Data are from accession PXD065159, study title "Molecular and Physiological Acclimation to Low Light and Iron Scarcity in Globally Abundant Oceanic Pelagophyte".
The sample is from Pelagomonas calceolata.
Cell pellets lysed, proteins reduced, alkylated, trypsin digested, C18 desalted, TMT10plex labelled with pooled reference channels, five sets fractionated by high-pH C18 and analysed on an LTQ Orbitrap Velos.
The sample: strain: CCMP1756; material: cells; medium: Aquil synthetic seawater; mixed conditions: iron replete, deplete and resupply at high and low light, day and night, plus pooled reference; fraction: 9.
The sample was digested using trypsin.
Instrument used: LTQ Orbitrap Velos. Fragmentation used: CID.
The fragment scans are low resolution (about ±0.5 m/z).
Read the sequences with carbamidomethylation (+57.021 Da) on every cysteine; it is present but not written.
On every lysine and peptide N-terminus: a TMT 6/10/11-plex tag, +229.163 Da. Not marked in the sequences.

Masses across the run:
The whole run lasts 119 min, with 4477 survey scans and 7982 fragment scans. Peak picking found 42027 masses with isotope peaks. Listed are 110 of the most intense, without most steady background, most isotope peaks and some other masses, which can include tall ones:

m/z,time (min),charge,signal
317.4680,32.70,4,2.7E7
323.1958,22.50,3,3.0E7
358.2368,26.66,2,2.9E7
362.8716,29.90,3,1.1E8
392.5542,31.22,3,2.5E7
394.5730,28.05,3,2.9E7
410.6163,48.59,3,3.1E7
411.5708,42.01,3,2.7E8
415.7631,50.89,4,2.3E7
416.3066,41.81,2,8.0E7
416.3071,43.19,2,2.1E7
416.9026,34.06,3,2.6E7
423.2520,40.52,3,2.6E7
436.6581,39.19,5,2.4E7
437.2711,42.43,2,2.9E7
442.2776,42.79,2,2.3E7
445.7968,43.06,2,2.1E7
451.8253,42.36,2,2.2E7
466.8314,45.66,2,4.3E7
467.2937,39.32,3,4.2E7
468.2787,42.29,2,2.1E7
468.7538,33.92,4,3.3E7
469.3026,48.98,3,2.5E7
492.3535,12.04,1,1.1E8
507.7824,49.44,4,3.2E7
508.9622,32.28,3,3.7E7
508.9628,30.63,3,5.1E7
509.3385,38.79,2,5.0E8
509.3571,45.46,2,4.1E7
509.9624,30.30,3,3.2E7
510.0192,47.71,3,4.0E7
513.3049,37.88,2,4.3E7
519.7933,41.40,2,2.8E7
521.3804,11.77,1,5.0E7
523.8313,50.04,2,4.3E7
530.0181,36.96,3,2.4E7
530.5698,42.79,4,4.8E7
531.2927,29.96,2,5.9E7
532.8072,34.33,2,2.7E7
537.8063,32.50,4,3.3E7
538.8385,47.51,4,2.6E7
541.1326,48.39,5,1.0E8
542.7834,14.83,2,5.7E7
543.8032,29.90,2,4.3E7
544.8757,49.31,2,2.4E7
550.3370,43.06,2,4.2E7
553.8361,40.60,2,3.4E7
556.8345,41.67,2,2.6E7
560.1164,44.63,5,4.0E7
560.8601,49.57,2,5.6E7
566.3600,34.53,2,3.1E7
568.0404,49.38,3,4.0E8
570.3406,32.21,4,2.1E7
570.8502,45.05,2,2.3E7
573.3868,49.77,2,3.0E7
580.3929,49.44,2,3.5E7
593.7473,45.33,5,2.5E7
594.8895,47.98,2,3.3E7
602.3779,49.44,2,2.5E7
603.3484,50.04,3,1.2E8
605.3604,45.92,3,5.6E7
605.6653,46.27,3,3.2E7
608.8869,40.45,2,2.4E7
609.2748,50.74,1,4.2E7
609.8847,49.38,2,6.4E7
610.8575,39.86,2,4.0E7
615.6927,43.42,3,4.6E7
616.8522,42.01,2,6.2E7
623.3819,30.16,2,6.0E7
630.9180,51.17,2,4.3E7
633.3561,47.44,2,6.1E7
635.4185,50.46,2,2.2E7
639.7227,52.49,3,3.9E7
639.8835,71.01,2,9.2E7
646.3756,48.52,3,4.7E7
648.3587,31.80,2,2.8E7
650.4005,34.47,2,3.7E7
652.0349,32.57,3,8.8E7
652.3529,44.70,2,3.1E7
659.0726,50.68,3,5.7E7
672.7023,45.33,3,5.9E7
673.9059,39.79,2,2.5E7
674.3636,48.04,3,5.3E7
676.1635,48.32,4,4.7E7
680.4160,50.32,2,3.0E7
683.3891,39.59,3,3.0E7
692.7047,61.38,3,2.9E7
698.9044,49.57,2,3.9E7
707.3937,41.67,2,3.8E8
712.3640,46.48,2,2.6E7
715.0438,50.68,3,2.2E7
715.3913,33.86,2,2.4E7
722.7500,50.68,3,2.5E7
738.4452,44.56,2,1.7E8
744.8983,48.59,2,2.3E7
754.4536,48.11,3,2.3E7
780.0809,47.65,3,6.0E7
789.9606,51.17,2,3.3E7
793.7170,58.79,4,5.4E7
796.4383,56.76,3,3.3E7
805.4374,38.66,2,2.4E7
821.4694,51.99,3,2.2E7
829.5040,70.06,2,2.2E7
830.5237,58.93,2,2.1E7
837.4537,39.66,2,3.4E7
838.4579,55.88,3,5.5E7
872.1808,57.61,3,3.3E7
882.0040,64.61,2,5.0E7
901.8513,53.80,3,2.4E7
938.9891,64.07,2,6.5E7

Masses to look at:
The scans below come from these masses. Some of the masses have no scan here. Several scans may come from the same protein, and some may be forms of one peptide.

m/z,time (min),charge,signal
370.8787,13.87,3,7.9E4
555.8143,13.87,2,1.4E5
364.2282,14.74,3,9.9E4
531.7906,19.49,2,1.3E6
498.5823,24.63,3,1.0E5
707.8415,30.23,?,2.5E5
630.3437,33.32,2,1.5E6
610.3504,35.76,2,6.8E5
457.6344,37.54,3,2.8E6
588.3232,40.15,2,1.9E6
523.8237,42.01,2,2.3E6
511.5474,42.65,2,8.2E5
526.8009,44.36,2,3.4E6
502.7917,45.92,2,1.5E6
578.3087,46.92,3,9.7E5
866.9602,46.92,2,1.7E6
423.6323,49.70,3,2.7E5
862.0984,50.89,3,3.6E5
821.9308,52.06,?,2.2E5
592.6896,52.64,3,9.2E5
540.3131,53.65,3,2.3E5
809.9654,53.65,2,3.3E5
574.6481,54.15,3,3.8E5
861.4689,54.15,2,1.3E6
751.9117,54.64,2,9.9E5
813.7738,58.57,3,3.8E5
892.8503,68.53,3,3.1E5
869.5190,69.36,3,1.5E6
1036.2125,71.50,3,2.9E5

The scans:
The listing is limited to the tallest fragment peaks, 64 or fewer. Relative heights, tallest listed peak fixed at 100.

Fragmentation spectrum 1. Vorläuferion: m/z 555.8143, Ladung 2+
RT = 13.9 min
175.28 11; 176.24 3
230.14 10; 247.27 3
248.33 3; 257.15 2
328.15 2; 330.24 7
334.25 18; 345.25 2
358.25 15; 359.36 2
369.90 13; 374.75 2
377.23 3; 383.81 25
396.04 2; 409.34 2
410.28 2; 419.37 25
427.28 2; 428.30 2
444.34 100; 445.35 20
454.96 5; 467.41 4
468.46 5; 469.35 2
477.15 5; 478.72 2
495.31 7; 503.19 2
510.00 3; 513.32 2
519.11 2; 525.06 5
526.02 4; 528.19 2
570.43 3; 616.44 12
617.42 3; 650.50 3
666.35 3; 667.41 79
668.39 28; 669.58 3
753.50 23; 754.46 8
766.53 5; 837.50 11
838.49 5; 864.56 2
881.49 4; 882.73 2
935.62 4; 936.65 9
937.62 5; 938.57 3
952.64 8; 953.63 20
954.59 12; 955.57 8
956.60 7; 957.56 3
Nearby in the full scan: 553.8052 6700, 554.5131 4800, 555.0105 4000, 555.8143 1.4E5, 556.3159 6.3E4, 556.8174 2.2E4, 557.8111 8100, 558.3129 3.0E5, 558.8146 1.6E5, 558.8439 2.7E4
Peaks accounted for:
444.34	y4
667.41	b4
668.39	b4 M+1
383.81	b5(2+)
419.37	b6(2+)
753.50	y7
445.35	y4 M+1
334.25	b4(2+)
358.25	b1
616.44	y6
837.50	b6
175.28	y1
936.65	b7
754.46	y7 M+1
330.24	a1
495.31	b2
937.62	b7 M+1
766.53	b5
838.49	b6 M+1
467.41	a2
377.23	y7(2+)
617.42	y6 M+1
257.15	y2-NH3
345.25	y3
359.36	b1 M+1
427.28	y4-NH3
Best match: QHGDVAVR - 0.99

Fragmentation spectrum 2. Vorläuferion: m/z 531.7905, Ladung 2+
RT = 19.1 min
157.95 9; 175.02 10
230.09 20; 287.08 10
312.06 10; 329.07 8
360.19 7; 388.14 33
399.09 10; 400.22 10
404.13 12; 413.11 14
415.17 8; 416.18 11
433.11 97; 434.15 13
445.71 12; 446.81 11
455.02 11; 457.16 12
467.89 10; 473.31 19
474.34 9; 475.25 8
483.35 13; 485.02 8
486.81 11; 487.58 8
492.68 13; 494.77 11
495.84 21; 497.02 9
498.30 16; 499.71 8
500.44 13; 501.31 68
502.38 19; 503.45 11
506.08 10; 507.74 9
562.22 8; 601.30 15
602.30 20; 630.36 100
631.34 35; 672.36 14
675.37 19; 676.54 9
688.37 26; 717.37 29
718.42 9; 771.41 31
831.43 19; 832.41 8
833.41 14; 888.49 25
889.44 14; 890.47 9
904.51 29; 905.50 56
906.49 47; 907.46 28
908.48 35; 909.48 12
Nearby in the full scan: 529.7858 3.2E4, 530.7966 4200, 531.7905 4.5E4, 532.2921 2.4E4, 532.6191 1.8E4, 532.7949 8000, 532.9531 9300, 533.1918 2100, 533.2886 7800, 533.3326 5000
Peaks accounted for:
630.36	b4
433.11	y4
501.31	b3
631.34	b4 M+1
388.14	b2
717.37	b5
888.49	b7
502.38	b3 M+1
675.37	y6
831.43	b6
473.31	a3
889.44	b7 M+1
434.15	y4 M+1
483.35	b3-H2O
416.18	y4-NH3
287.08	b1
175.02	y1
676.54	y6 M+1
718.42	b5 M+1
562.22	y5
415.17	y4-H2O
832.41	b6 M+1
360.19	a2
Best match: GTIESNGR - 0.99

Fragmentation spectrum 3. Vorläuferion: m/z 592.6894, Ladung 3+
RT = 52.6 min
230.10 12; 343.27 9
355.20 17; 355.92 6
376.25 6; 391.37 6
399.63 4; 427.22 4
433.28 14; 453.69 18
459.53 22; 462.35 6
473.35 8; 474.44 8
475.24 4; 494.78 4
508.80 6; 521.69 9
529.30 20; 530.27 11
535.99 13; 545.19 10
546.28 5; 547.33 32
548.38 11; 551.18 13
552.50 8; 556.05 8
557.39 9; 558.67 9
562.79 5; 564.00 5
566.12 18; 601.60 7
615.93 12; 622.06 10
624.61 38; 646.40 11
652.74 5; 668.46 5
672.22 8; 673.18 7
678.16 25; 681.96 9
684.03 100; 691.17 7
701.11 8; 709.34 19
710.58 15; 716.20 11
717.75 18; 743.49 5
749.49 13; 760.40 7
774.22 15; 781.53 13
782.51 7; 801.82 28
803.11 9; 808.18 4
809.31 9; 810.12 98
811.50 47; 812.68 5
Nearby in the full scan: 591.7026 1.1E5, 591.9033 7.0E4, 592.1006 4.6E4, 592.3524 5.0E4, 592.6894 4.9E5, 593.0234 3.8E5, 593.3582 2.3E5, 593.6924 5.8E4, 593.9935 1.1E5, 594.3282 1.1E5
Peaks accounted for:
624.61	y9(2+)
547.33	y3
529.30	b3
717.75	y11(2+)
566.12	b8(2+)
433.28	y2
781.53	b5-NH3
548.38	y3 M+1
646.40	y4
343.27	b1
681.96	y10(2+)
473.35	b6(2+)
701.11	b11(2+)
760.40	y5
782.51	b5-NH3 M+1
376.25	y1
508.80	b7(2+)
668.46	b4-NH3
743.49	y5-NH3
Best match: LADRLFANVNGK - 0.99

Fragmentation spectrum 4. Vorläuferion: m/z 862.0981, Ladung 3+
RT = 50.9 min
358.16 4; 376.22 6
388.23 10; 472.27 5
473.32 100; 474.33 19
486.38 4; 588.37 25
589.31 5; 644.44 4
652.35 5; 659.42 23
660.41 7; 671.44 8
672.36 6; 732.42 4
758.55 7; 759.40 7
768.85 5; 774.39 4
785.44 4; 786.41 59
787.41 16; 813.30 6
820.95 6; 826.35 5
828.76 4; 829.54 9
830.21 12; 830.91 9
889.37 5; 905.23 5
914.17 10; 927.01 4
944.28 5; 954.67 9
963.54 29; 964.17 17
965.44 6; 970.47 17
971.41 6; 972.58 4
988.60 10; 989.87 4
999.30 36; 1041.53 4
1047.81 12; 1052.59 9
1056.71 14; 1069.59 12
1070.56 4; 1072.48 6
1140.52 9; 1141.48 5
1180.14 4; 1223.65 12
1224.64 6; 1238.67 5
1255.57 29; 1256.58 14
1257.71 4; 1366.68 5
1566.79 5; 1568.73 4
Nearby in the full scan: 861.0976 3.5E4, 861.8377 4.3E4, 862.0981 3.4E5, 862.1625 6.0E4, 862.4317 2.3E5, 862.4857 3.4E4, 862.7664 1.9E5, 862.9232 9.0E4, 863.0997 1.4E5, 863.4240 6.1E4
Peaks accounted for:
473.32	y2
786.41	b5
999.30	b17(2+)
963.54	b16(2+)
588.37	y3
659.42	y4
474.33	y2 M+1
787.41	b5 M+1
1056.71	b18(2+)
1223.65	b10
914.17	b15(2+)
388.23	b2
829.54	a6
1140.52	y19-H2O(2+)
954.67	b16-H2O(2+) or b7
671.44	b4
660.41	y4 M+1
376.22	y1
1224.64	b10 M+1
589.31	y3 M+1
1568.73	b13
1041.53	y17-H2O(2+)
Best match: GTPWDAPPTASEEEEVADPK - 0.99

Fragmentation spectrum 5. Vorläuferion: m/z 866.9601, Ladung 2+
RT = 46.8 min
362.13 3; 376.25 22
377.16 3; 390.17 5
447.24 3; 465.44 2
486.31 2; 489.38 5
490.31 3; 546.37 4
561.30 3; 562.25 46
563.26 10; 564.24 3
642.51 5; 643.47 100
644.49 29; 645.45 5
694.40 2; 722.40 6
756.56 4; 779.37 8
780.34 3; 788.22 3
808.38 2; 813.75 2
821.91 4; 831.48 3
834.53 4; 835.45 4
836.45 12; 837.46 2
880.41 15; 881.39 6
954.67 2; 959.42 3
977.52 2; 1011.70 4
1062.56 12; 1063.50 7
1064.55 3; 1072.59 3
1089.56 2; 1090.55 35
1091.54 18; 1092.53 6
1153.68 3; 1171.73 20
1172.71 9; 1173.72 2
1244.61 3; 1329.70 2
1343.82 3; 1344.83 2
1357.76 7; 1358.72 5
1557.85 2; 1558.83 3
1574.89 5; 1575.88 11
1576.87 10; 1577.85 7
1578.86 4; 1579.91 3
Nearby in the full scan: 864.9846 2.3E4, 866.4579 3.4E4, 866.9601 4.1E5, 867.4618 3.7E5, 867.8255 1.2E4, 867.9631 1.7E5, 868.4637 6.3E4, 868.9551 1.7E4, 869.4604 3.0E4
Peaks accounted for:
643.47	y4
562.25	b3
1090.55	b8
644.49	y4 M+1
376.25	y1
1171.73	y9
1091.54	b8 M+1
880.41	b6
1062.56	a8
563.26	b3 M+1
1172.71	y9 M+1
779.37	b5
1357.76	b11
881.39	b6 M+1
722.40	b4
390.17	b1
489.38	y2
1358.72	b11 M+1
756.56	y5
546.37	y3
1011.70	y8
780.34	b5 M+1
1072.59	b8-H2O
959.42	b7-H2O
1244.61	b10
1153.68	y9-H2O
1343.82	y11
377.16	y1 M+1
447.24	b2
954.67	y7
977.52	b7
1344.83	y11 M+1
1329.70	a11
694.40	a4
Best match: CGDCGTPLPGIK - 0.99

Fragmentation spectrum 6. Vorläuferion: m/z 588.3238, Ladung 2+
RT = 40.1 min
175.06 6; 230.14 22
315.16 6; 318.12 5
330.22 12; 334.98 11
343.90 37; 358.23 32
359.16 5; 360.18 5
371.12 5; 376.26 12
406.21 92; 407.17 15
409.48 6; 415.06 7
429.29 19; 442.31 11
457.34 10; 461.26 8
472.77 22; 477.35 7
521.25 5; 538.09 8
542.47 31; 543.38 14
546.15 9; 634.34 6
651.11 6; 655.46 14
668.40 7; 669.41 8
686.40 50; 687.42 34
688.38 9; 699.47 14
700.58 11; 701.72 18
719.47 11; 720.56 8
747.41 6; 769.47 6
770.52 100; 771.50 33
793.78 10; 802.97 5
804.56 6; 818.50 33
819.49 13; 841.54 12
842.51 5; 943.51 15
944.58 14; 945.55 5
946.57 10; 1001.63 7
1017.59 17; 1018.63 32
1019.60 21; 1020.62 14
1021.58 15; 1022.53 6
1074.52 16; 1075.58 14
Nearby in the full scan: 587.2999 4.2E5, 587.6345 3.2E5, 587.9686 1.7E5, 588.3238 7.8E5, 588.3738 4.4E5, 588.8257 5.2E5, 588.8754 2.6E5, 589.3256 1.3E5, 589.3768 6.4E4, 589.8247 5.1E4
Peaks accounted for:
770.52	b5
406.21	y3
818.50	y7
771.50	b5 M+1
358.23	b1
542.47	b3
429.29	b2
407.17	y3 M+1
655.46	b4
543.38	b3 M+1
819.49	y7 M+1
841.54	b6
330.22	a1
1001.63	b7
175.06	y1
634.34	y5
747.41	y6
521.25	y4
318.12	y2-NH3
842.51	b6 M+1
359.16	b1 M+1
Best match: QALLDACR - 0.99

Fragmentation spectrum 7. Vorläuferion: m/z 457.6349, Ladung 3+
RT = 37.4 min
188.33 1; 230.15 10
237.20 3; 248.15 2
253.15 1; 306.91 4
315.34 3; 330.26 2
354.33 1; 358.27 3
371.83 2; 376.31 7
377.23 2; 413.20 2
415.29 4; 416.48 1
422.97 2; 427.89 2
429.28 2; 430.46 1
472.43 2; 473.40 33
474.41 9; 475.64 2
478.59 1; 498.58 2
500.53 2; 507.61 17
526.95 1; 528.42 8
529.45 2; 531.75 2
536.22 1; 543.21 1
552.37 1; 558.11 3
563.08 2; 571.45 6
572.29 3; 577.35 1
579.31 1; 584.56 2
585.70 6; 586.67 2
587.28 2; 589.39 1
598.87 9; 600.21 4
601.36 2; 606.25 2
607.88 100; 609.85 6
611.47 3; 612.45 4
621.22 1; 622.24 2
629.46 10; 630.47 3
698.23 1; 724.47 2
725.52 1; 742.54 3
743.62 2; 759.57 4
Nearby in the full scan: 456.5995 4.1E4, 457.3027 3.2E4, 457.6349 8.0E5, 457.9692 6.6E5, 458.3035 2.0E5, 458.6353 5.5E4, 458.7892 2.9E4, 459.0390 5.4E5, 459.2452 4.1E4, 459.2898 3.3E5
Peaks accounted for:
473.40	y2
507.61	y7(2+)
629.46	y3 or b4
474.41	y2 M+1
528.42	b3
376.31	y1
415.29	b2
237.20	y2(2+)
377.23	y1 M+1
529.45	b3 M+1
416.48	b2 M+1
Best match: QGLTLRPK - 0.99

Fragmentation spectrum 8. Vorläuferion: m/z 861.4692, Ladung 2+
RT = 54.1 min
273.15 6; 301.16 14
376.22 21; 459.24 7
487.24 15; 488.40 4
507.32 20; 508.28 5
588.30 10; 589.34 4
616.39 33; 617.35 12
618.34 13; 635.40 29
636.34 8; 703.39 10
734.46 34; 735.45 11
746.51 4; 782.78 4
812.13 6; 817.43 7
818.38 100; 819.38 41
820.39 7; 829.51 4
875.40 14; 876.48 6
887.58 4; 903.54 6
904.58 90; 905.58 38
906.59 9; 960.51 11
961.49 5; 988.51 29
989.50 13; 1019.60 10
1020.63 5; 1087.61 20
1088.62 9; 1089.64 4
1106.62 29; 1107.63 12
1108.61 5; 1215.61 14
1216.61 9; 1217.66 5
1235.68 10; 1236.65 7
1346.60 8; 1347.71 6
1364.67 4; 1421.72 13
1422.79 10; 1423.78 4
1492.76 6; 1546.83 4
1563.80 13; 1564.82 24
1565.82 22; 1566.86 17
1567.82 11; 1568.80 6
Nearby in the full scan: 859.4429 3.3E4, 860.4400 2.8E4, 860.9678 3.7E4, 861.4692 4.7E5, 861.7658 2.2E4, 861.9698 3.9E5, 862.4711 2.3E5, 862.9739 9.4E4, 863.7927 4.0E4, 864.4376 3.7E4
Peaks accounted for:
818.38	b5
904.58	y6
819.38	b5 M+1
905.58	y6 M+1
734.46	y4
616.39	b3
1106.62	y8
635.40	y3
988.51	b7
376.22	y1
507.32	y2
1087.61	b8
487.24	b2
301.16	b1
875.40	b6
1215.61	b9
1421.72	y10
989.50	b7 M+1
618.34	y3-NH3 or y9(2+)
1107.63	y8 M+1
735.45	y4 M+1
960.51	a7
1019.60	y7
703.39	b4
1235.68	y9
1422.79	y10 M+1
588.30	a3
1216.61	b9 M+1
636.34	y3 M+1
1346.60	b10
459.24	a2
1236.65	y9 M+1
273.15	a1
876.48	b6 M+1
1347.71	b10 M+1
1020.63	y7 M+1
508.28	y2 M+1
887.58	y6-NH3
488.40	b2 M+1
829.51	y5-H2O
Best match: AWESDGIVQMK - 0.99

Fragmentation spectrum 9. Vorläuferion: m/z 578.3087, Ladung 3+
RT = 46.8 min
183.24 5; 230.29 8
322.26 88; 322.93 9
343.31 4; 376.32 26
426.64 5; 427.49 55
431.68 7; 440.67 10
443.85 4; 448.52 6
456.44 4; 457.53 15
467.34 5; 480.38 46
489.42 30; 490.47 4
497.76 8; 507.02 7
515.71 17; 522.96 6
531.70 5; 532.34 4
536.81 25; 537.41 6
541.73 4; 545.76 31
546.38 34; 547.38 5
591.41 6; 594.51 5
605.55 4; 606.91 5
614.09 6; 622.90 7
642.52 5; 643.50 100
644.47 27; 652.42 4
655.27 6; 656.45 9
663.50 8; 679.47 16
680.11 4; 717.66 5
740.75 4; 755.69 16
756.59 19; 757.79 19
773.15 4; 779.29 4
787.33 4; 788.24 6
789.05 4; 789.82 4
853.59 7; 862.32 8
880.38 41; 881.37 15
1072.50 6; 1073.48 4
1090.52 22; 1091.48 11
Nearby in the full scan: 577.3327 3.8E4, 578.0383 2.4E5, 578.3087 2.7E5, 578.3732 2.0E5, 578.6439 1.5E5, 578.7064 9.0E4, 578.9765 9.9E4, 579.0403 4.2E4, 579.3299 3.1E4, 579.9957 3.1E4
The same neutral mass as scan 5, in a different charge state and at about the same time. Recurring here: that scan's b5, b6, b8, y1, y2, y3, y4 and y5.
Peaks accounted for:
643.50	y4
322.26	y4(2+)
427.49	y6(2+)
480.38	b7-H2O(2+)
880.38	b6
546.38	y3
545.76	b8(2+)
489.42	y2
644.47	y4 M+1
376.32	y1
536.81	b8-H2O(2+)
1090.52	b8
756.59	y5
679.47	b11(2+)
881.37	b6 M+1
1091.48	b8 M+1
440.67	b6(2+)
622.90	b10(2+)
853.59	y6
431.68	b6-H2O(2+)
1072.50	b8-H2O
547.38	y3 M+1
779.29	b5
1073.48	b8-H2O M+1
490.47	y2 M+1
Best match: CGDCGTPLPGIK - 0.99

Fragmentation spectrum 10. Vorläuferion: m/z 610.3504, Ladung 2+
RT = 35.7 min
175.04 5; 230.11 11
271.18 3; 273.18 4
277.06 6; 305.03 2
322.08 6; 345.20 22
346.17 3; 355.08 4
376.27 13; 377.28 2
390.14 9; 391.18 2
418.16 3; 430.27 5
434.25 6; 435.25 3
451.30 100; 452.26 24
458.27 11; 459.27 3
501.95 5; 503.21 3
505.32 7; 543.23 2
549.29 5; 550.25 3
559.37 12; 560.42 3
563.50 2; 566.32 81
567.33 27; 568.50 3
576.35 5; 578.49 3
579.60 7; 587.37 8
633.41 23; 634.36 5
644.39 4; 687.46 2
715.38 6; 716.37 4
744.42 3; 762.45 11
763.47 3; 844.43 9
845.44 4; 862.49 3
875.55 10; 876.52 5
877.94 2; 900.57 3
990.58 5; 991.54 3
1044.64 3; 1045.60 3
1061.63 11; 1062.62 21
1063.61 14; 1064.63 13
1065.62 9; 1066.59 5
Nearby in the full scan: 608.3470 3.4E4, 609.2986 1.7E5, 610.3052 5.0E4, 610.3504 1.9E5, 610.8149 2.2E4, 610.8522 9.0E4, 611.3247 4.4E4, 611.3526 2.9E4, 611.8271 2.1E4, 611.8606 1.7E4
Peaks accounted for:
633.41	y4
345.20	b1
376.27	y1
559.37	a3 or y3-NH3
762.45	y5
458.27	b2
875.55	y6
844.43	b6
587.37	b3
505.32	y2
715.38	b5
430.27	a2
634.36	y4 M+1
576.35	y3
876.52	y6 M+1
644.39	b4
845.44	b6 M+1
744.42	y5-H2O
763.47	y5 M+1
459.27	b2 M+1
377.28	y1 M+1
Best match: DLEGAEK - 0.99

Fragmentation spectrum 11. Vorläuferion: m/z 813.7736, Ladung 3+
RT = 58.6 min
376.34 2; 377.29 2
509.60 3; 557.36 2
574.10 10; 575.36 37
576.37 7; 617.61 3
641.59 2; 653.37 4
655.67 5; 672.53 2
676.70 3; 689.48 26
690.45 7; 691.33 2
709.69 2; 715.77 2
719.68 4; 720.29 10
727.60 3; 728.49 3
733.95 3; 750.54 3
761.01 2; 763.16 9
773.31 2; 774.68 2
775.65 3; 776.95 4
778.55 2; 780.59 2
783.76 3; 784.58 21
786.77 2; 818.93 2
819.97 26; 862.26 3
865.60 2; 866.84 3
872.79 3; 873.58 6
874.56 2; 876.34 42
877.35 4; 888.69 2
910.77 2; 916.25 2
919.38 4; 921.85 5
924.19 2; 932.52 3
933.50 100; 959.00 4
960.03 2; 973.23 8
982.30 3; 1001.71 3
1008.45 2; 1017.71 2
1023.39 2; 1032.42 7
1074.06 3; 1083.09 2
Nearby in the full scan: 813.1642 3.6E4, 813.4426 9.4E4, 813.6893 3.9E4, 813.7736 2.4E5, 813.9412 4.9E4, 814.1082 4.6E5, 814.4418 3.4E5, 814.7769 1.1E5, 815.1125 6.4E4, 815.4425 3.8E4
Peaks accounted for:
933.50	b14(2+)
876.34	b13(2+)
575.36	y5
689.48	y6
574.10	b8(2+)
720.29	b10(2+)
576.37	y5 M+1
690.45	y6 M+1
873.58	y8
775.65	b5
1001.71	y9
1017.71	b7
874.56	y8 M+1
888.69	b6
Best match: VHPIVLEEYEQALNPTTTR - 0.99

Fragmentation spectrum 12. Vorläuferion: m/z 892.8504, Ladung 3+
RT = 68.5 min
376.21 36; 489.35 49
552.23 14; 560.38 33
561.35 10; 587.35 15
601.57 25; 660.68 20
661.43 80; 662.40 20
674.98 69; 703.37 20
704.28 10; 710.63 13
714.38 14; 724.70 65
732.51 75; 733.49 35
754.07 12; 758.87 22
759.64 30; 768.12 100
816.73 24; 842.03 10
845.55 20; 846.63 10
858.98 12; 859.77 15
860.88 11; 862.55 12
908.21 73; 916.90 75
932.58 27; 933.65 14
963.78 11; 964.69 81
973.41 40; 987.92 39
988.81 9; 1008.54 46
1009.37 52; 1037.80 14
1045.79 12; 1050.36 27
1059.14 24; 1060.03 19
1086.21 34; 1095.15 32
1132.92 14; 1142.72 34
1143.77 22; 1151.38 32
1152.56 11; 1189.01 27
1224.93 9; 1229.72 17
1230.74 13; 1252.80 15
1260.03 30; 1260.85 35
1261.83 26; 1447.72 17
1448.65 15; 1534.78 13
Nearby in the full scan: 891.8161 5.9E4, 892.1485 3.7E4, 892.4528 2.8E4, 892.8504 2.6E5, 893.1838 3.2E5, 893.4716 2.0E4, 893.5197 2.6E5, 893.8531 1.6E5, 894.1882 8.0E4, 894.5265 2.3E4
Peaks accounted for:
768.12	b12(2+)
661.43	y4
732.51	y5
916.90	b15(2+)
674.98	b10(2+)
724.70	b11(2+)
489.35	y2
1008.54	b17(2+)
973.41	b16(2+)
987.92	y16(2+)
376.21	y1
733.49	y5 M+1
1142.72	y9
560.38	y3
1151.38	b20(2+)
1189.01	y20(2+)
932.58	y7
601.57	b9(2+)
816.73	b13(2+)
1059.14	b18(2+)
758.87	b12-H2O(2+)
1143.77	y9 M+1
662.40	y4 M+1
845.55	y6
703.37	b5
1229.72	y10
1447.72	b11
1448.65	b11 M+1
933.65	y7 M+1
714.38	y5-H2O
1534.78	b12
1230.74	y10 M+1
1045.79	y8
846.63	y6 M+1
704.28	b5 M+1
561.35	y3 M+1
Best match: ALSSDRENVFVSPLSIATALK - 0.99

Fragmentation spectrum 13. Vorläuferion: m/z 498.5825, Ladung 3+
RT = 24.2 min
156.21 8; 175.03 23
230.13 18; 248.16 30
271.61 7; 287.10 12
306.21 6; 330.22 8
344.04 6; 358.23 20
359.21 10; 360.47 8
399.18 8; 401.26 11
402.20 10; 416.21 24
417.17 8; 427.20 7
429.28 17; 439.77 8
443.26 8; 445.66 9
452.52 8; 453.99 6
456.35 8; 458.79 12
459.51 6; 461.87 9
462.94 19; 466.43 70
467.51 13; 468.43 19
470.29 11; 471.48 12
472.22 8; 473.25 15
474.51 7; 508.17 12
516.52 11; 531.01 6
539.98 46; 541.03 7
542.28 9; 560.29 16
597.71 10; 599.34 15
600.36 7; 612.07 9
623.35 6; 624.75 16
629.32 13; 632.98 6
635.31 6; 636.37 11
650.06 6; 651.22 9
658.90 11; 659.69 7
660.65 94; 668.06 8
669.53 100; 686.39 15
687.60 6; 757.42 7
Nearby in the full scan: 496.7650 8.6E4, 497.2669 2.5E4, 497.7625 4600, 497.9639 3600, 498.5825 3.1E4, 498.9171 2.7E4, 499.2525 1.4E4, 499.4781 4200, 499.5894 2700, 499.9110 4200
Peaks accounted for:
660.65	b11(2+)
539.98	y10(2+)
416.21	b2
175.03	y1
468.43	b8(2+)
560.29	b4
599.34	y5-NH3
473.25	b3
597.71	y11(2+)
542.28	b4-H2O or y4-NH3
439.77	b7(2+)
417.17	b2 M+1
757.42	y7-NH3
600.36	y5-NH3 M+1
Best match: ADGSCASGLRDR - 0.90

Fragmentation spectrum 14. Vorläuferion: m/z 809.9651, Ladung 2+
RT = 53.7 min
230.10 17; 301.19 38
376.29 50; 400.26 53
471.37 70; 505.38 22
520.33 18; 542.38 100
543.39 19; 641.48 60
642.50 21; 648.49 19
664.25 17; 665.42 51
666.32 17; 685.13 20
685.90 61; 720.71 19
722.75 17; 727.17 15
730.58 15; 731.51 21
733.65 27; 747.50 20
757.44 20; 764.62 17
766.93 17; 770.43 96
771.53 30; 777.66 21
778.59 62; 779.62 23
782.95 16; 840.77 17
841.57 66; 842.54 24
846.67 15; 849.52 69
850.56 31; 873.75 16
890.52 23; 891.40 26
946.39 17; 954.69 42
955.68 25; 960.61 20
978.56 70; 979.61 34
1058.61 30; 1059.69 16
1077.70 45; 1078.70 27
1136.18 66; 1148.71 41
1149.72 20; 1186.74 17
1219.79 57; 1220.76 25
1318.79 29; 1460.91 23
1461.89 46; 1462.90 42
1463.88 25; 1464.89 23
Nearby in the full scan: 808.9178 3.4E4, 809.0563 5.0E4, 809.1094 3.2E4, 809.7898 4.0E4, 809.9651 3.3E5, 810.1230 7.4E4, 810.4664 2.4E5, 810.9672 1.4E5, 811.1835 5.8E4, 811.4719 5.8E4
Peaks accounted for:
542.38	b4
770.43	b6
978.56	y6
471.37	b3
849.52	y5
841.57	b7
778.59	y4
641.48	b5
1219.79	y9
400.26	b2
665.42	y3
376.29	y1
1077.70	y7
954.69	b8
1148.71	y8
301.19	b1
979.61	y6 M+1
850.56	y5 M+1
771.53	b6 M+1
1318.79	y10
1078.70	y7 M+1
955.68	b8 M+1
1220.76	y9 M+1
842.54	b7 M+1
779.62	y4 M+1
505.38	y2
642.50	b5 M+1
1149.72	y8 M+1
960.61	y6-H2O
543.39	b4 M+1
666.32	y3 M+1
Best match: AVAAVEALCEK - 0.99

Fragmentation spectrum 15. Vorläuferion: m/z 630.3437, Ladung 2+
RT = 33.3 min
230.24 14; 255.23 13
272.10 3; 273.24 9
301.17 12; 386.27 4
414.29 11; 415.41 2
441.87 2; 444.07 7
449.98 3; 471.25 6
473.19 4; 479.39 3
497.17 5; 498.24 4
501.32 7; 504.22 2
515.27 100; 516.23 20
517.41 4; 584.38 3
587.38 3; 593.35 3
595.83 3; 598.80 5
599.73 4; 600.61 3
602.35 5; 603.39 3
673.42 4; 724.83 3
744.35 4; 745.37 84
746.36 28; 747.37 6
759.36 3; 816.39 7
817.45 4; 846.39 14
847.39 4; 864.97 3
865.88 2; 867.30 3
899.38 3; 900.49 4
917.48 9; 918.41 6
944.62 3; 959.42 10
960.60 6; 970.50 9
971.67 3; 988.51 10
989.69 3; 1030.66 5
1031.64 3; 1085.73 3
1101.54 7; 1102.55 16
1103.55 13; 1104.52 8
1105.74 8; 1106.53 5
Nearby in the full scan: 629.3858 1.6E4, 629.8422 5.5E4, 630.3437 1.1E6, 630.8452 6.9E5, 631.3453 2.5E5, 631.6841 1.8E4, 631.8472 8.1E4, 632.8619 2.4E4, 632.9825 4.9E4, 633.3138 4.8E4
Peaks accounted for:
515.27	y5
745.37	b5
746.36	b5 M+1
516.23	y5 M+1
846.39	y8
301.17	b1
414.29	b2
959.42	y9
988.51	b8
970.50	b8-H2O
273.24	a1
917.48	b7
816.39	b6
501.32	b3
918.41	b7 M+1
497.17	y5-H2O
602.35	a4
847.39	y8 M+1
817.45	b6 M+1
386.27	a2
971.67	b8-H2O M+1
272.10	y2
989.69	b8 M+1
899.38	b7-H2O
759.36	y7
415.41	b2 M+1
Best match: ALSEDATAPR - 0.99

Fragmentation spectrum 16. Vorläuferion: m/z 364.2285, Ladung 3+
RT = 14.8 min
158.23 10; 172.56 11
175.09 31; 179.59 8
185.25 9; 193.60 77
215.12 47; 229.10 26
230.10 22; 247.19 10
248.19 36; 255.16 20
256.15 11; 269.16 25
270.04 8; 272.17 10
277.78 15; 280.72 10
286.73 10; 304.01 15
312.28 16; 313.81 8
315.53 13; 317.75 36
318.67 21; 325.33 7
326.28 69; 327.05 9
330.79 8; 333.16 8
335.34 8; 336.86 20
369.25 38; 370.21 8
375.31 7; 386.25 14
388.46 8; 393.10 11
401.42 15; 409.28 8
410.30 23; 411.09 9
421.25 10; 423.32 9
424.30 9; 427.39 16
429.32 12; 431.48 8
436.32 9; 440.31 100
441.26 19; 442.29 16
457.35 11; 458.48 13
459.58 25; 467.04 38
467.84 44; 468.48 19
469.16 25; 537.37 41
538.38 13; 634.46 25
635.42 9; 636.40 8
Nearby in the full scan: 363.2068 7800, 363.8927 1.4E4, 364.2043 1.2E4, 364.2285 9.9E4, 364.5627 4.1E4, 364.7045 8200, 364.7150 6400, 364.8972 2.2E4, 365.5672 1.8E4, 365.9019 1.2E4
Peaks accounted for:
440.31	y4
193.60	b1(2+)
326.28	b4(2+)
537.37	y5
369.25	y3
317.75	y6(2+)
175.09	y1
634.46	y6 or b4-NH3
269.16	y5(2+)
410.30	b6(2+)
255.16	y2-NH3
441.26	y4 M+1
277.78	b3(2+)
386.25	b1
538.38	y5 M+1
429.32	a2
457.35	b2
272.17	y2
370.21	y3 M+1
Best match: RAPPAPPR - 0.99

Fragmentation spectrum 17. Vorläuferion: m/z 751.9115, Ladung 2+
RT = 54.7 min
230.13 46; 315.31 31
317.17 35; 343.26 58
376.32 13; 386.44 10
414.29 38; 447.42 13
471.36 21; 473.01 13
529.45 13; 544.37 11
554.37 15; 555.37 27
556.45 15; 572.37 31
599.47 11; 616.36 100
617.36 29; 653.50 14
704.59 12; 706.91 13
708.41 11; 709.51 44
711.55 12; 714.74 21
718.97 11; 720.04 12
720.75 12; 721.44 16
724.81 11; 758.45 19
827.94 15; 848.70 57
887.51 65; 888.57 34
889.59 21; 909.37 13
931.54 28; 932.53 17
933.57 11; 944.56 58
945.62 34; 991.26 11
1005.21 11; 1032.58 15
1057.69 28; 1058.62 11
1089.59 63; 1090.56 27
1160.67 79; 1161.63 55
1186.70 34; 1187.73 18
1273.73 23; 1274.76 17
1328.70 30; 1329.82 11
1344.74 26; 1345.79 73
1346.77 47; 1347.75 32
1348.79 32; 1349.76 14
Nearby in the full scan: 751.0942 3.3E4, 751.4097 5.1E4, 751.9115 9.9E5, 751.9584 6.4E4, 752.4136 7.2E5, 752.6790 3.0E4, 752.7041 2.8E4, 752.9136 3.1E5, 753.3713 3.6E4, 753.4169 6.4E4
Peaks accounted for:
616.36	y6
1160.67	y11
887.51	b6
1089.59	y10
343.26	b1
944.56	b7
1161.63	y11 M+1
414.29	b2
317.17	y3
1186.70	b9
945.62	b7 M+1
888.57	b6 M+1
315.31	a1
572.37	b4
1328.70	b11
617.36	y6 M+1
1057.69	b8
931.54	y8
1090.56	y10 M+1
555.37	b4-NH3
471.36	b3
758.45	b5
1187.73	b9 M+1
932.53	y8 M+1
1032.58	y9
554.37	b4-H2O
1058.62	b8 M+1
544.37	a4
1329.82	b11 M+1
386.44	a2
Best match: LAGTWEGIEAAR - 0.99

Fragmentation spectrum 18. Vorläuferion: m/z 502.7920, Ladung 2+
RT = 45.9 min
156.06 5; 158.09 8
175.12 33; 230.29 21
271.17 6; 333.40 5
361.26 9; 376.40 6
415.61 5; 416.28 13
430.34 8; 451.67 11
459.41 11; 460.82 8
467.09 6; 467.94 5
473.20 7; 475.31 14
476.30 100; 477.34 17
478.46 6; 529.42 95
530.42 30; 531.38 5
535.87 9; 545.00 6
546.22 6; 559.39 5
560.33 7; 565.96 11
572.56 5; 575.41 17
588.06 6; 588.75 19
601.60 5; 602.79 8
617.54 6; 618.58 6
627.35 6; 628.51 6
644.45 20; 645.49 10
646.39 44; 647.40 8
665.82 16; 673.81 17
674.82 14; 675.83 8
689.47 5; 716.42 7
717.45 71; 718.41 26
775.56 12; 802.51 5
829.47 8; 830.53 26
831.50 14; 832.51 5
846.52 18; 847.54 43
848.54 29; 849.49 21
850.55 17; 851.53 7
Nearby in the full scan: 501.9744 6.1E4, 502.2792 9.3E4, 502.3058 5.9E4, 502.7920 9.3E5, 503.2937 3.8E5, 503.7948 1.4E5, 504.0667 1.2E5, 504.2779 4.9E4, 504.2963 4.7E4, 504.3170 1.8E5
Peaks accounted for:
476.30	b2
529.42	y5
717.45	b5
646.39	b4
175.12	y1
530.42	y5 M+1
718.41	b5 M+1
830.53	b6
644.45	y6
477.34	b2 M+1
575.41	b3
831.50	b6 M+1
645.49	y6 M+1
361.26	b1
430.34	y4
647.40	b4 M+1
158.09	y1-NH3
271.17	y2-NH3
627.35	y6-NH3
333.40	a1
802.51	a6
689.47	a5
Best match: MDVAALR - 0.99

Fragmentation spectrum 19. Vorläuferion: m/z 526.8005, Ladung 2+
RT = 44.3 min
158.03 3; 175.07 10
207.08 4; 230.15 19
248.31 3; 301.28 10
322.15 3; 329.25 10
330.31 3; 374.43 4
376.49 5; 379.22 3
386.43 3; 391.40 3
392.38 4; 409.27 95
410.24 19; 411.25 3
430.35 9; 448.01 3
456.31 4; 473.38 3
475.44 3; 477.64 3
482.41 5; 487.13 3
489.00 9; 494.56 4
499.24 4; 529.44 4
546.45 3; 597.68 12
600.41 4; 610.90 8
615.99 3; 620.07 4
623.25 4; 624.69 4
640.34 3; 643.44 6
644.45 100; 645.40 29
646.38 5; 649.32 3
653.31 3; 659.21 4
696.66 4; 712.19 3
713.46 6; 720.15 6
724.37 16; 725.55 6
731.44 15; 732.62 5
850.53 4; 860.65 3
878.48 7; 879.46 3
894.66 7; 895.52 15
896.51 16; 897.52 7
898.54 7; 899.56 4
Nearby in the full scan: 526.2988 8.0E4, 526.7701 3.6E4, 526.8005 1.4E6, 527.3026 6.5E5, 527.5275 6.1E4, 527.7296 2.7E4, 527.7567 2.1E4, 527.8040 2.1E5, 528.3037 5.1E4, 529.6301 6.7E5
Peaks accounted for:
644.45	b4
409.27	y3
645.40	b4 M+1
410.24	y3 M+1
724.37	y6
731.44	b5
175.07	y1
329.25	b1
301.28	a1
430.35	b2
878.48	b6
725.55	y6 M+1
713.46	b5-H2O
732.62	b5 M+1
529.44	b3
850.53	a6
623.25	y5
879.46	b6 M+1
322.15	y2
Best match: VTVDSFR - 0.85; another sequence or form - 0.15

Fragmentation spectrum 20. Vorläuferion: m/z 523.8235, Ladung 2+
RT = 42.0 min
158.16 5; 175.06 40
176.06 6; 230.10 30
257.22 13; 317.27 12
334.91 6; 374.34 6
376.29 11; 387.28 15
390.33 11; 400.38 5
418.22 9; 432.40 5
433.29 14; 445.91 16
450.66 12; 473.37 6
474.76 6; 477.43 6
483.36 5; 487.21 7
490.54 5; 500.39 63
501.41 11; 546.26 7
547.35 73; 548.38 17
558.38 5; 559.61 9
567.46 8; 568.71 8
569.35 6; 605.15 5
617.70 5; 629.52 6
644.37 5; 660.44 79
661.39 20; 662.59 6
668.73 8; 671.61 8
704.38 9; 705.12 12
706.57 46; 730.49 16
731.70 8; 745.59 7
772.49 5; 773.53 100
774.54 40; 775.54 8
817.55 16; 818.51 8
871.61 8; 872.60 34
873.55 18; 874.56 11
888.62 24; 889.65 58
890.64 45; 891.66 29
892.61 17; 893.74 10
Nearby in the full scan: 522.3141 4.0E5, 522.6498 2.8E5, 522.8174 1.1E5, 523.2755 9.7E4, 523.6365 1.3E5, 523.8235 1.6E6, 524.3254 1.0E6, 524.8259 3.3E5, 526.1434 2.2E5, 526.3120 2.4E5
Peaks accounted for:
773.53	b5
660.44	b4
547.35	b3
500.39	y4
175.06	y1
774.54	b5 M+1
872.60	b6
661.39	b4 M+1
873.55	b6 M+1
548.38	b3 M+1
730.49	y6
387.28	y3
257.22	y2-NH3
317.27	b1
501.41	y4 M+1
390.33	a2
418.22	b2
745.59	a5
629.52	y5
158.16	y1-NH3
483.36	y4-NH3
400.38	b2-H2O
Best match: STELLVR - 0.99

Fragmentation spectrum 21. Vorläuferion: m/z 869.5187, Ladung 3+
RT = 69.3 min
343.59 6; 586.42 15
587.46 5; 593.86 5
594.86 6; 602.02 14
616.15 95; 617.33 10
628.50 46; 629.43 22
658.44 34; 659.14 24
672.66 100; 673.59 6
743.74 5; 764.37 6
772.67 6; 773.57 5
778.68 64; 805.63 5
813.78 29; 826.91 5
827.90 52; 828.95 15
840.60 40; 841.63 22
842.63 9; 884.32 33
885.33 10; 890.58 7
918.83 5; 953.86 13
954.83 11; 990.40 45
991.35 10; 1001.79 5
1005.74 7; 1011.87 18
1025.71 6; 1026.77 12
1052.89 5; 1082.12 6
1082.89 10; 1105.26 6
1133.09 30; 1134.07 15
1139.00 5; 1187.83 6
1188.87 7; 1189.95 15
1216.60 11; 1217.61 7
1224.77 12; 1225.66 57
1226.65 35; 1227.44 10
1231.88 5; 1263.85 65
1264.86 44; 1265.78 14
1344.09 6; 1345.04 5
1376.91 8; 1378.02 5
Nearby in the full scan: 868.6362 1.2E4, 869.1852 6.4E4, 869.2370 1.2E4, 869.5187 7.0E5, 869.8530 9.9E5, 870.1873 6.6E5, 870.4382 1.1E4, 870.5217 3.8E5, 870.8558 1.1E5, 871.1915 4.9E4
Peaks accounted for:
672.66	b8(2+)
616.15	b7(2+)
1263.85	y12
827.90	b11(2+)
628.50	y6
990.40	b14(2+)
1264.86	y12 M+1
840.60	y8
884.32	b12(2+)
1133.09	y19(2+)
841.63	y8 M+1
629.43	y6 M+1
586.42	b4
953.86	y9
1216.60	b19(2+)
1376.91	y13
1082.12	b16(2+)
1025.71	b15(2+)
772.67	b5
1139.00	b17(2+)
587.46	b4 M+1
1378.02	y13 M+1
1052.89	y10
Best match: IGGEWTKLPNVLPDAIIVGR - 0.99

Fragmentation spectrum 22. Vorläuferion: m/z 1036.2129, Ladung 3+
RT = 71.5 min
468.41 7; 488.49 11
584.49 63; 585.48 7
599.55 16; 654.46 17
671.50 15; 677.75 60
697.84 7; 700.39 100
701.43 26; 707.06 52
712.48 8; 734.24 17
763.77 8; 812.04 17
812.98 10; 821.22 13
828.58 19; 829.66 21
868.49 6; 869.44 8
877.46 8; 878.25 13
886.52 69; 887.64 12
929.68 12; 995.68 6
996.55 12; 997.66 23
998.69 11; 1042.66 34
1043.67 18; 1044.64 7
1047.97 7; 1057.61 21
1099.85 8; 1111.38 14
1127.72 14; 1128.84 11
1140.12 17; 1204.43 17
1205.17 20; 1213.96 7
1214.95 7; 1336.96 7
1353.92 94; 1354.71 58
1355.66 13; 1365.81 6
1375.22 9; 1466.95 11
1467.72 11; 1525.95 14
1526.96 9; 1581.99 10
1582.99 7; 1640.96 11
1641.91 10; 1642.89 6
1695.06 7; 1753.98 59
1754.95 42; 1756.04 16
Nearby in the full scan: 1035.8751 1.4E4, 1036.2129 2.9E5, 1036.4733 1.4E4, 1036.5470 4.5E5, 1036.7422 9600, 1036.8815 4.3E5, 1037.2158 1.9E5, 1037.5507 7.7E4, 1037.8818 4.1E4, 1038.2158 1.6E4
Peaks accounted for:
700.39	y6
1353.92	y12
886.52	y8
584.49	b4
677.75	y12(2+)
1753.98	b15
707.06	b12(2+)
1754.95	b15 M+1
1042.66	b8
701.43	y6 M+1
829.66	y7
828.58	b6
1043.67	b8 M+1
812.04	b14-H2O(2+)
734.24	y13(2+)
1140.12	y21(2+) or b20(2+)
1204.43	b21(2+)
671.50	b11(2+)
1525.95	b13
1127.72	y10
1111.38	b19(2+)
821.22	b14(2+)
996.55	y9-H2O
929.68	b7
887.64	y8 M+1
488.49	y4
1128.84	y10 M+1
1466.95	y13 or b26(2+)
1640.96	b14
1641.91	b14 M+1
1581.99	y14
1526.96	b13 M+1
763.77	b13(2+)
1099.85	b9
877.46	b15(2+)
869.44	y8-NH3
1582.99	y14 M+1
1695.06	y15
1365.81	b24-H2O(2+)
995.68	y18-H2O(2+)
Best match: GSPLPFTIGNQALDLPELQGEPDEIAR - 0.99

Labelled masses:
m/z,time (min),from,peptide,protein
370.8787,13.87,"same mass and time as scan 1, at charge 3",QHGDVAVR,Intraflagellar transport protein 46 homolog (A0A8J2SVY8)
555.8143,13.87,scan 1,QHGDVAVR,Intraflagellar transport protein 46 homolog (A0A8J2SVY8)
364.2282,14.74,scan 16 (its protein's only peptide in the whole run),RAPPAPPR,Derlin (A0A8J2WZQ4) (rests on one peptide)
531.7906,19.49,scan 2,GTIESNGR,Aspartyl/asparaginy/proline hydroxylase domain-containing protein (A0A8J2SBX6)
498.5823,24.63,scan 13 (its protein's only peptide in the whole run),ADGSCASGLRDR,NADP-dependent oxidoreductase domain-containing protein (A0A8J2SMV9) (rests on one peptide)
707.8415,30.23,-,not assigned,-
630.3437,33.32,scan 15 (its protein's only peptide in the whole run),ALSEDATAPR,Nitroreductase domain-containing protein (A0A8J2WPQ9) (rests on one peptide)
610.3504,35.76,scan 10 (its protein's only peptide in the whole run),DLEGAEK,UDP-N-acetylglucosamine--peptide N-acetylglucosaminyltransferase SPINDLY (A0A7S4A5U0) (rests on one peptide)
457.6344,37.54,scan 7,QGLTLRPK,Glutathione reductase (A0A8J2WQ90)
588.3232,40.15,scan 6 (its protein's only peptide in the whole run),QALLDACR,Uncharacterized protein (A0A8J2S8R8) (rests on one peptide)
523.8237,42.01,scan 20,STELLVR,Histone H3 (A0A8J2SMC0)
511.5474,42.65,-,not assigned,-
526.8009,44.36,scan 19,VTVDSFR,Coatomer subunit delta (A0A7S3ZRB7)
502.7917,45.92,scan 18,MDVAALR,EF-hand domain-containing protein (A0A7S3ZVW3)
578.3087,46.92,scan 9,CGDCGTPLPGIK,Ribosomal protein L34 (A0A6S8Y412)
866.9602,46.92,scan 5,CGDCGTPLPGIK,Ribosomal protein L34 (A0A6S8Y412)
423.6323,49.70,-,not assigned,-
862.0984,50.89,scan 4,GTPWDAPPTASEEEEVADPK,Aspartyl/asparaginy/proline hydroxylase domain-containing protein (A0A8J2SBX6)
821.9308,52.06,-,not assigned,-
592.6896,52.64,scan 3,LADRLFANVNGK,Glutathione reductase (A0A8J2WQ90)
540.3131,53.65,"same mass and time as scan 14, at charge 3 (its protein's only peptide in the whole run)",AVAAVEALCEK,Plastid lipid-associated protein/fibrillin conserved domain-containing protein (A0A8J2X3D5) (rests on one peptide)
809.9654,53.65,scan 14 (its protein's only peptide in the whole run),AVAAVEALCEK,Plastid lipid-associated protein/fibrillin conserved domain-containing protein (A0A8J2X3D5) (rests on one peptide)
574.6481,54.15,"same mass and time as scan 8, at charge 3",AWESDGIVQMK,Coatomer subunit delta (A0A7S3ZRB7)
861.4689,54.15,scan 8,AWESDGIVQMK,Coatomer subunit delta (A0A7S3ZRB7)
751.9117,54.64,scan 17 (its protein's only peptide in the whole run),LAGTWEGIEAAR,Transaldolase (A0A8J2S7B9) (rests on one peptide)
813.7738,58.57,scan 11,VHPIVLEEYEQALNPTTTR,Aspartyl/asparaginy/proline hydroxylase domain-containing protein (A0A8J2SBX6)
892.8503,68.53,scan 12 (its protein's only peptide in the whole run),ALSSDRENVFVSPLSIATALK,Serpin domain-containing protein (A0A7S4E3B0) (rests on one peptide)
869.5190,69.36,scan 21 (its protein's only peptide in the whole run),IGGEWTKLPNVLPDAIIVGR,Radial spoke head protein 4 homolog A (A0A8J2WN04) (rests on one peptide)
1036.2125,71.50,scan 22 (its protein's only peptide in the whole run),GSPLPFTIGNQALDLPELQGEPDEIAR,Inosine triphosphate pyrophosphatase (A0A7S3ZQH8) (rests on one peptide)

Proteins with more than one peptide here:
- Scans 2, 4 and 11: 3 peptides of Aspartyl/asparaginy/proline hydroxylase domain-containing protein (PECAL_1P20620, A0A8J2SBX6). These scans cover residues 116-123, 158-176 and 198-217 of its 453 residues.
- Scans 3 and 7: 2 peptides of Glutathione reductase (PECAL_5P06190, A0A8J2WQ90). These scans cover residues 296-303 and 397-408 of its 549 residues.
- Scans 8 and 19: 2 peptides of Coatomer subunit delta (PCAL00307_LOCUS6893, A0A7S3ZRB7). These scans cover residues 351-361 and 517-523 of its 525 residues.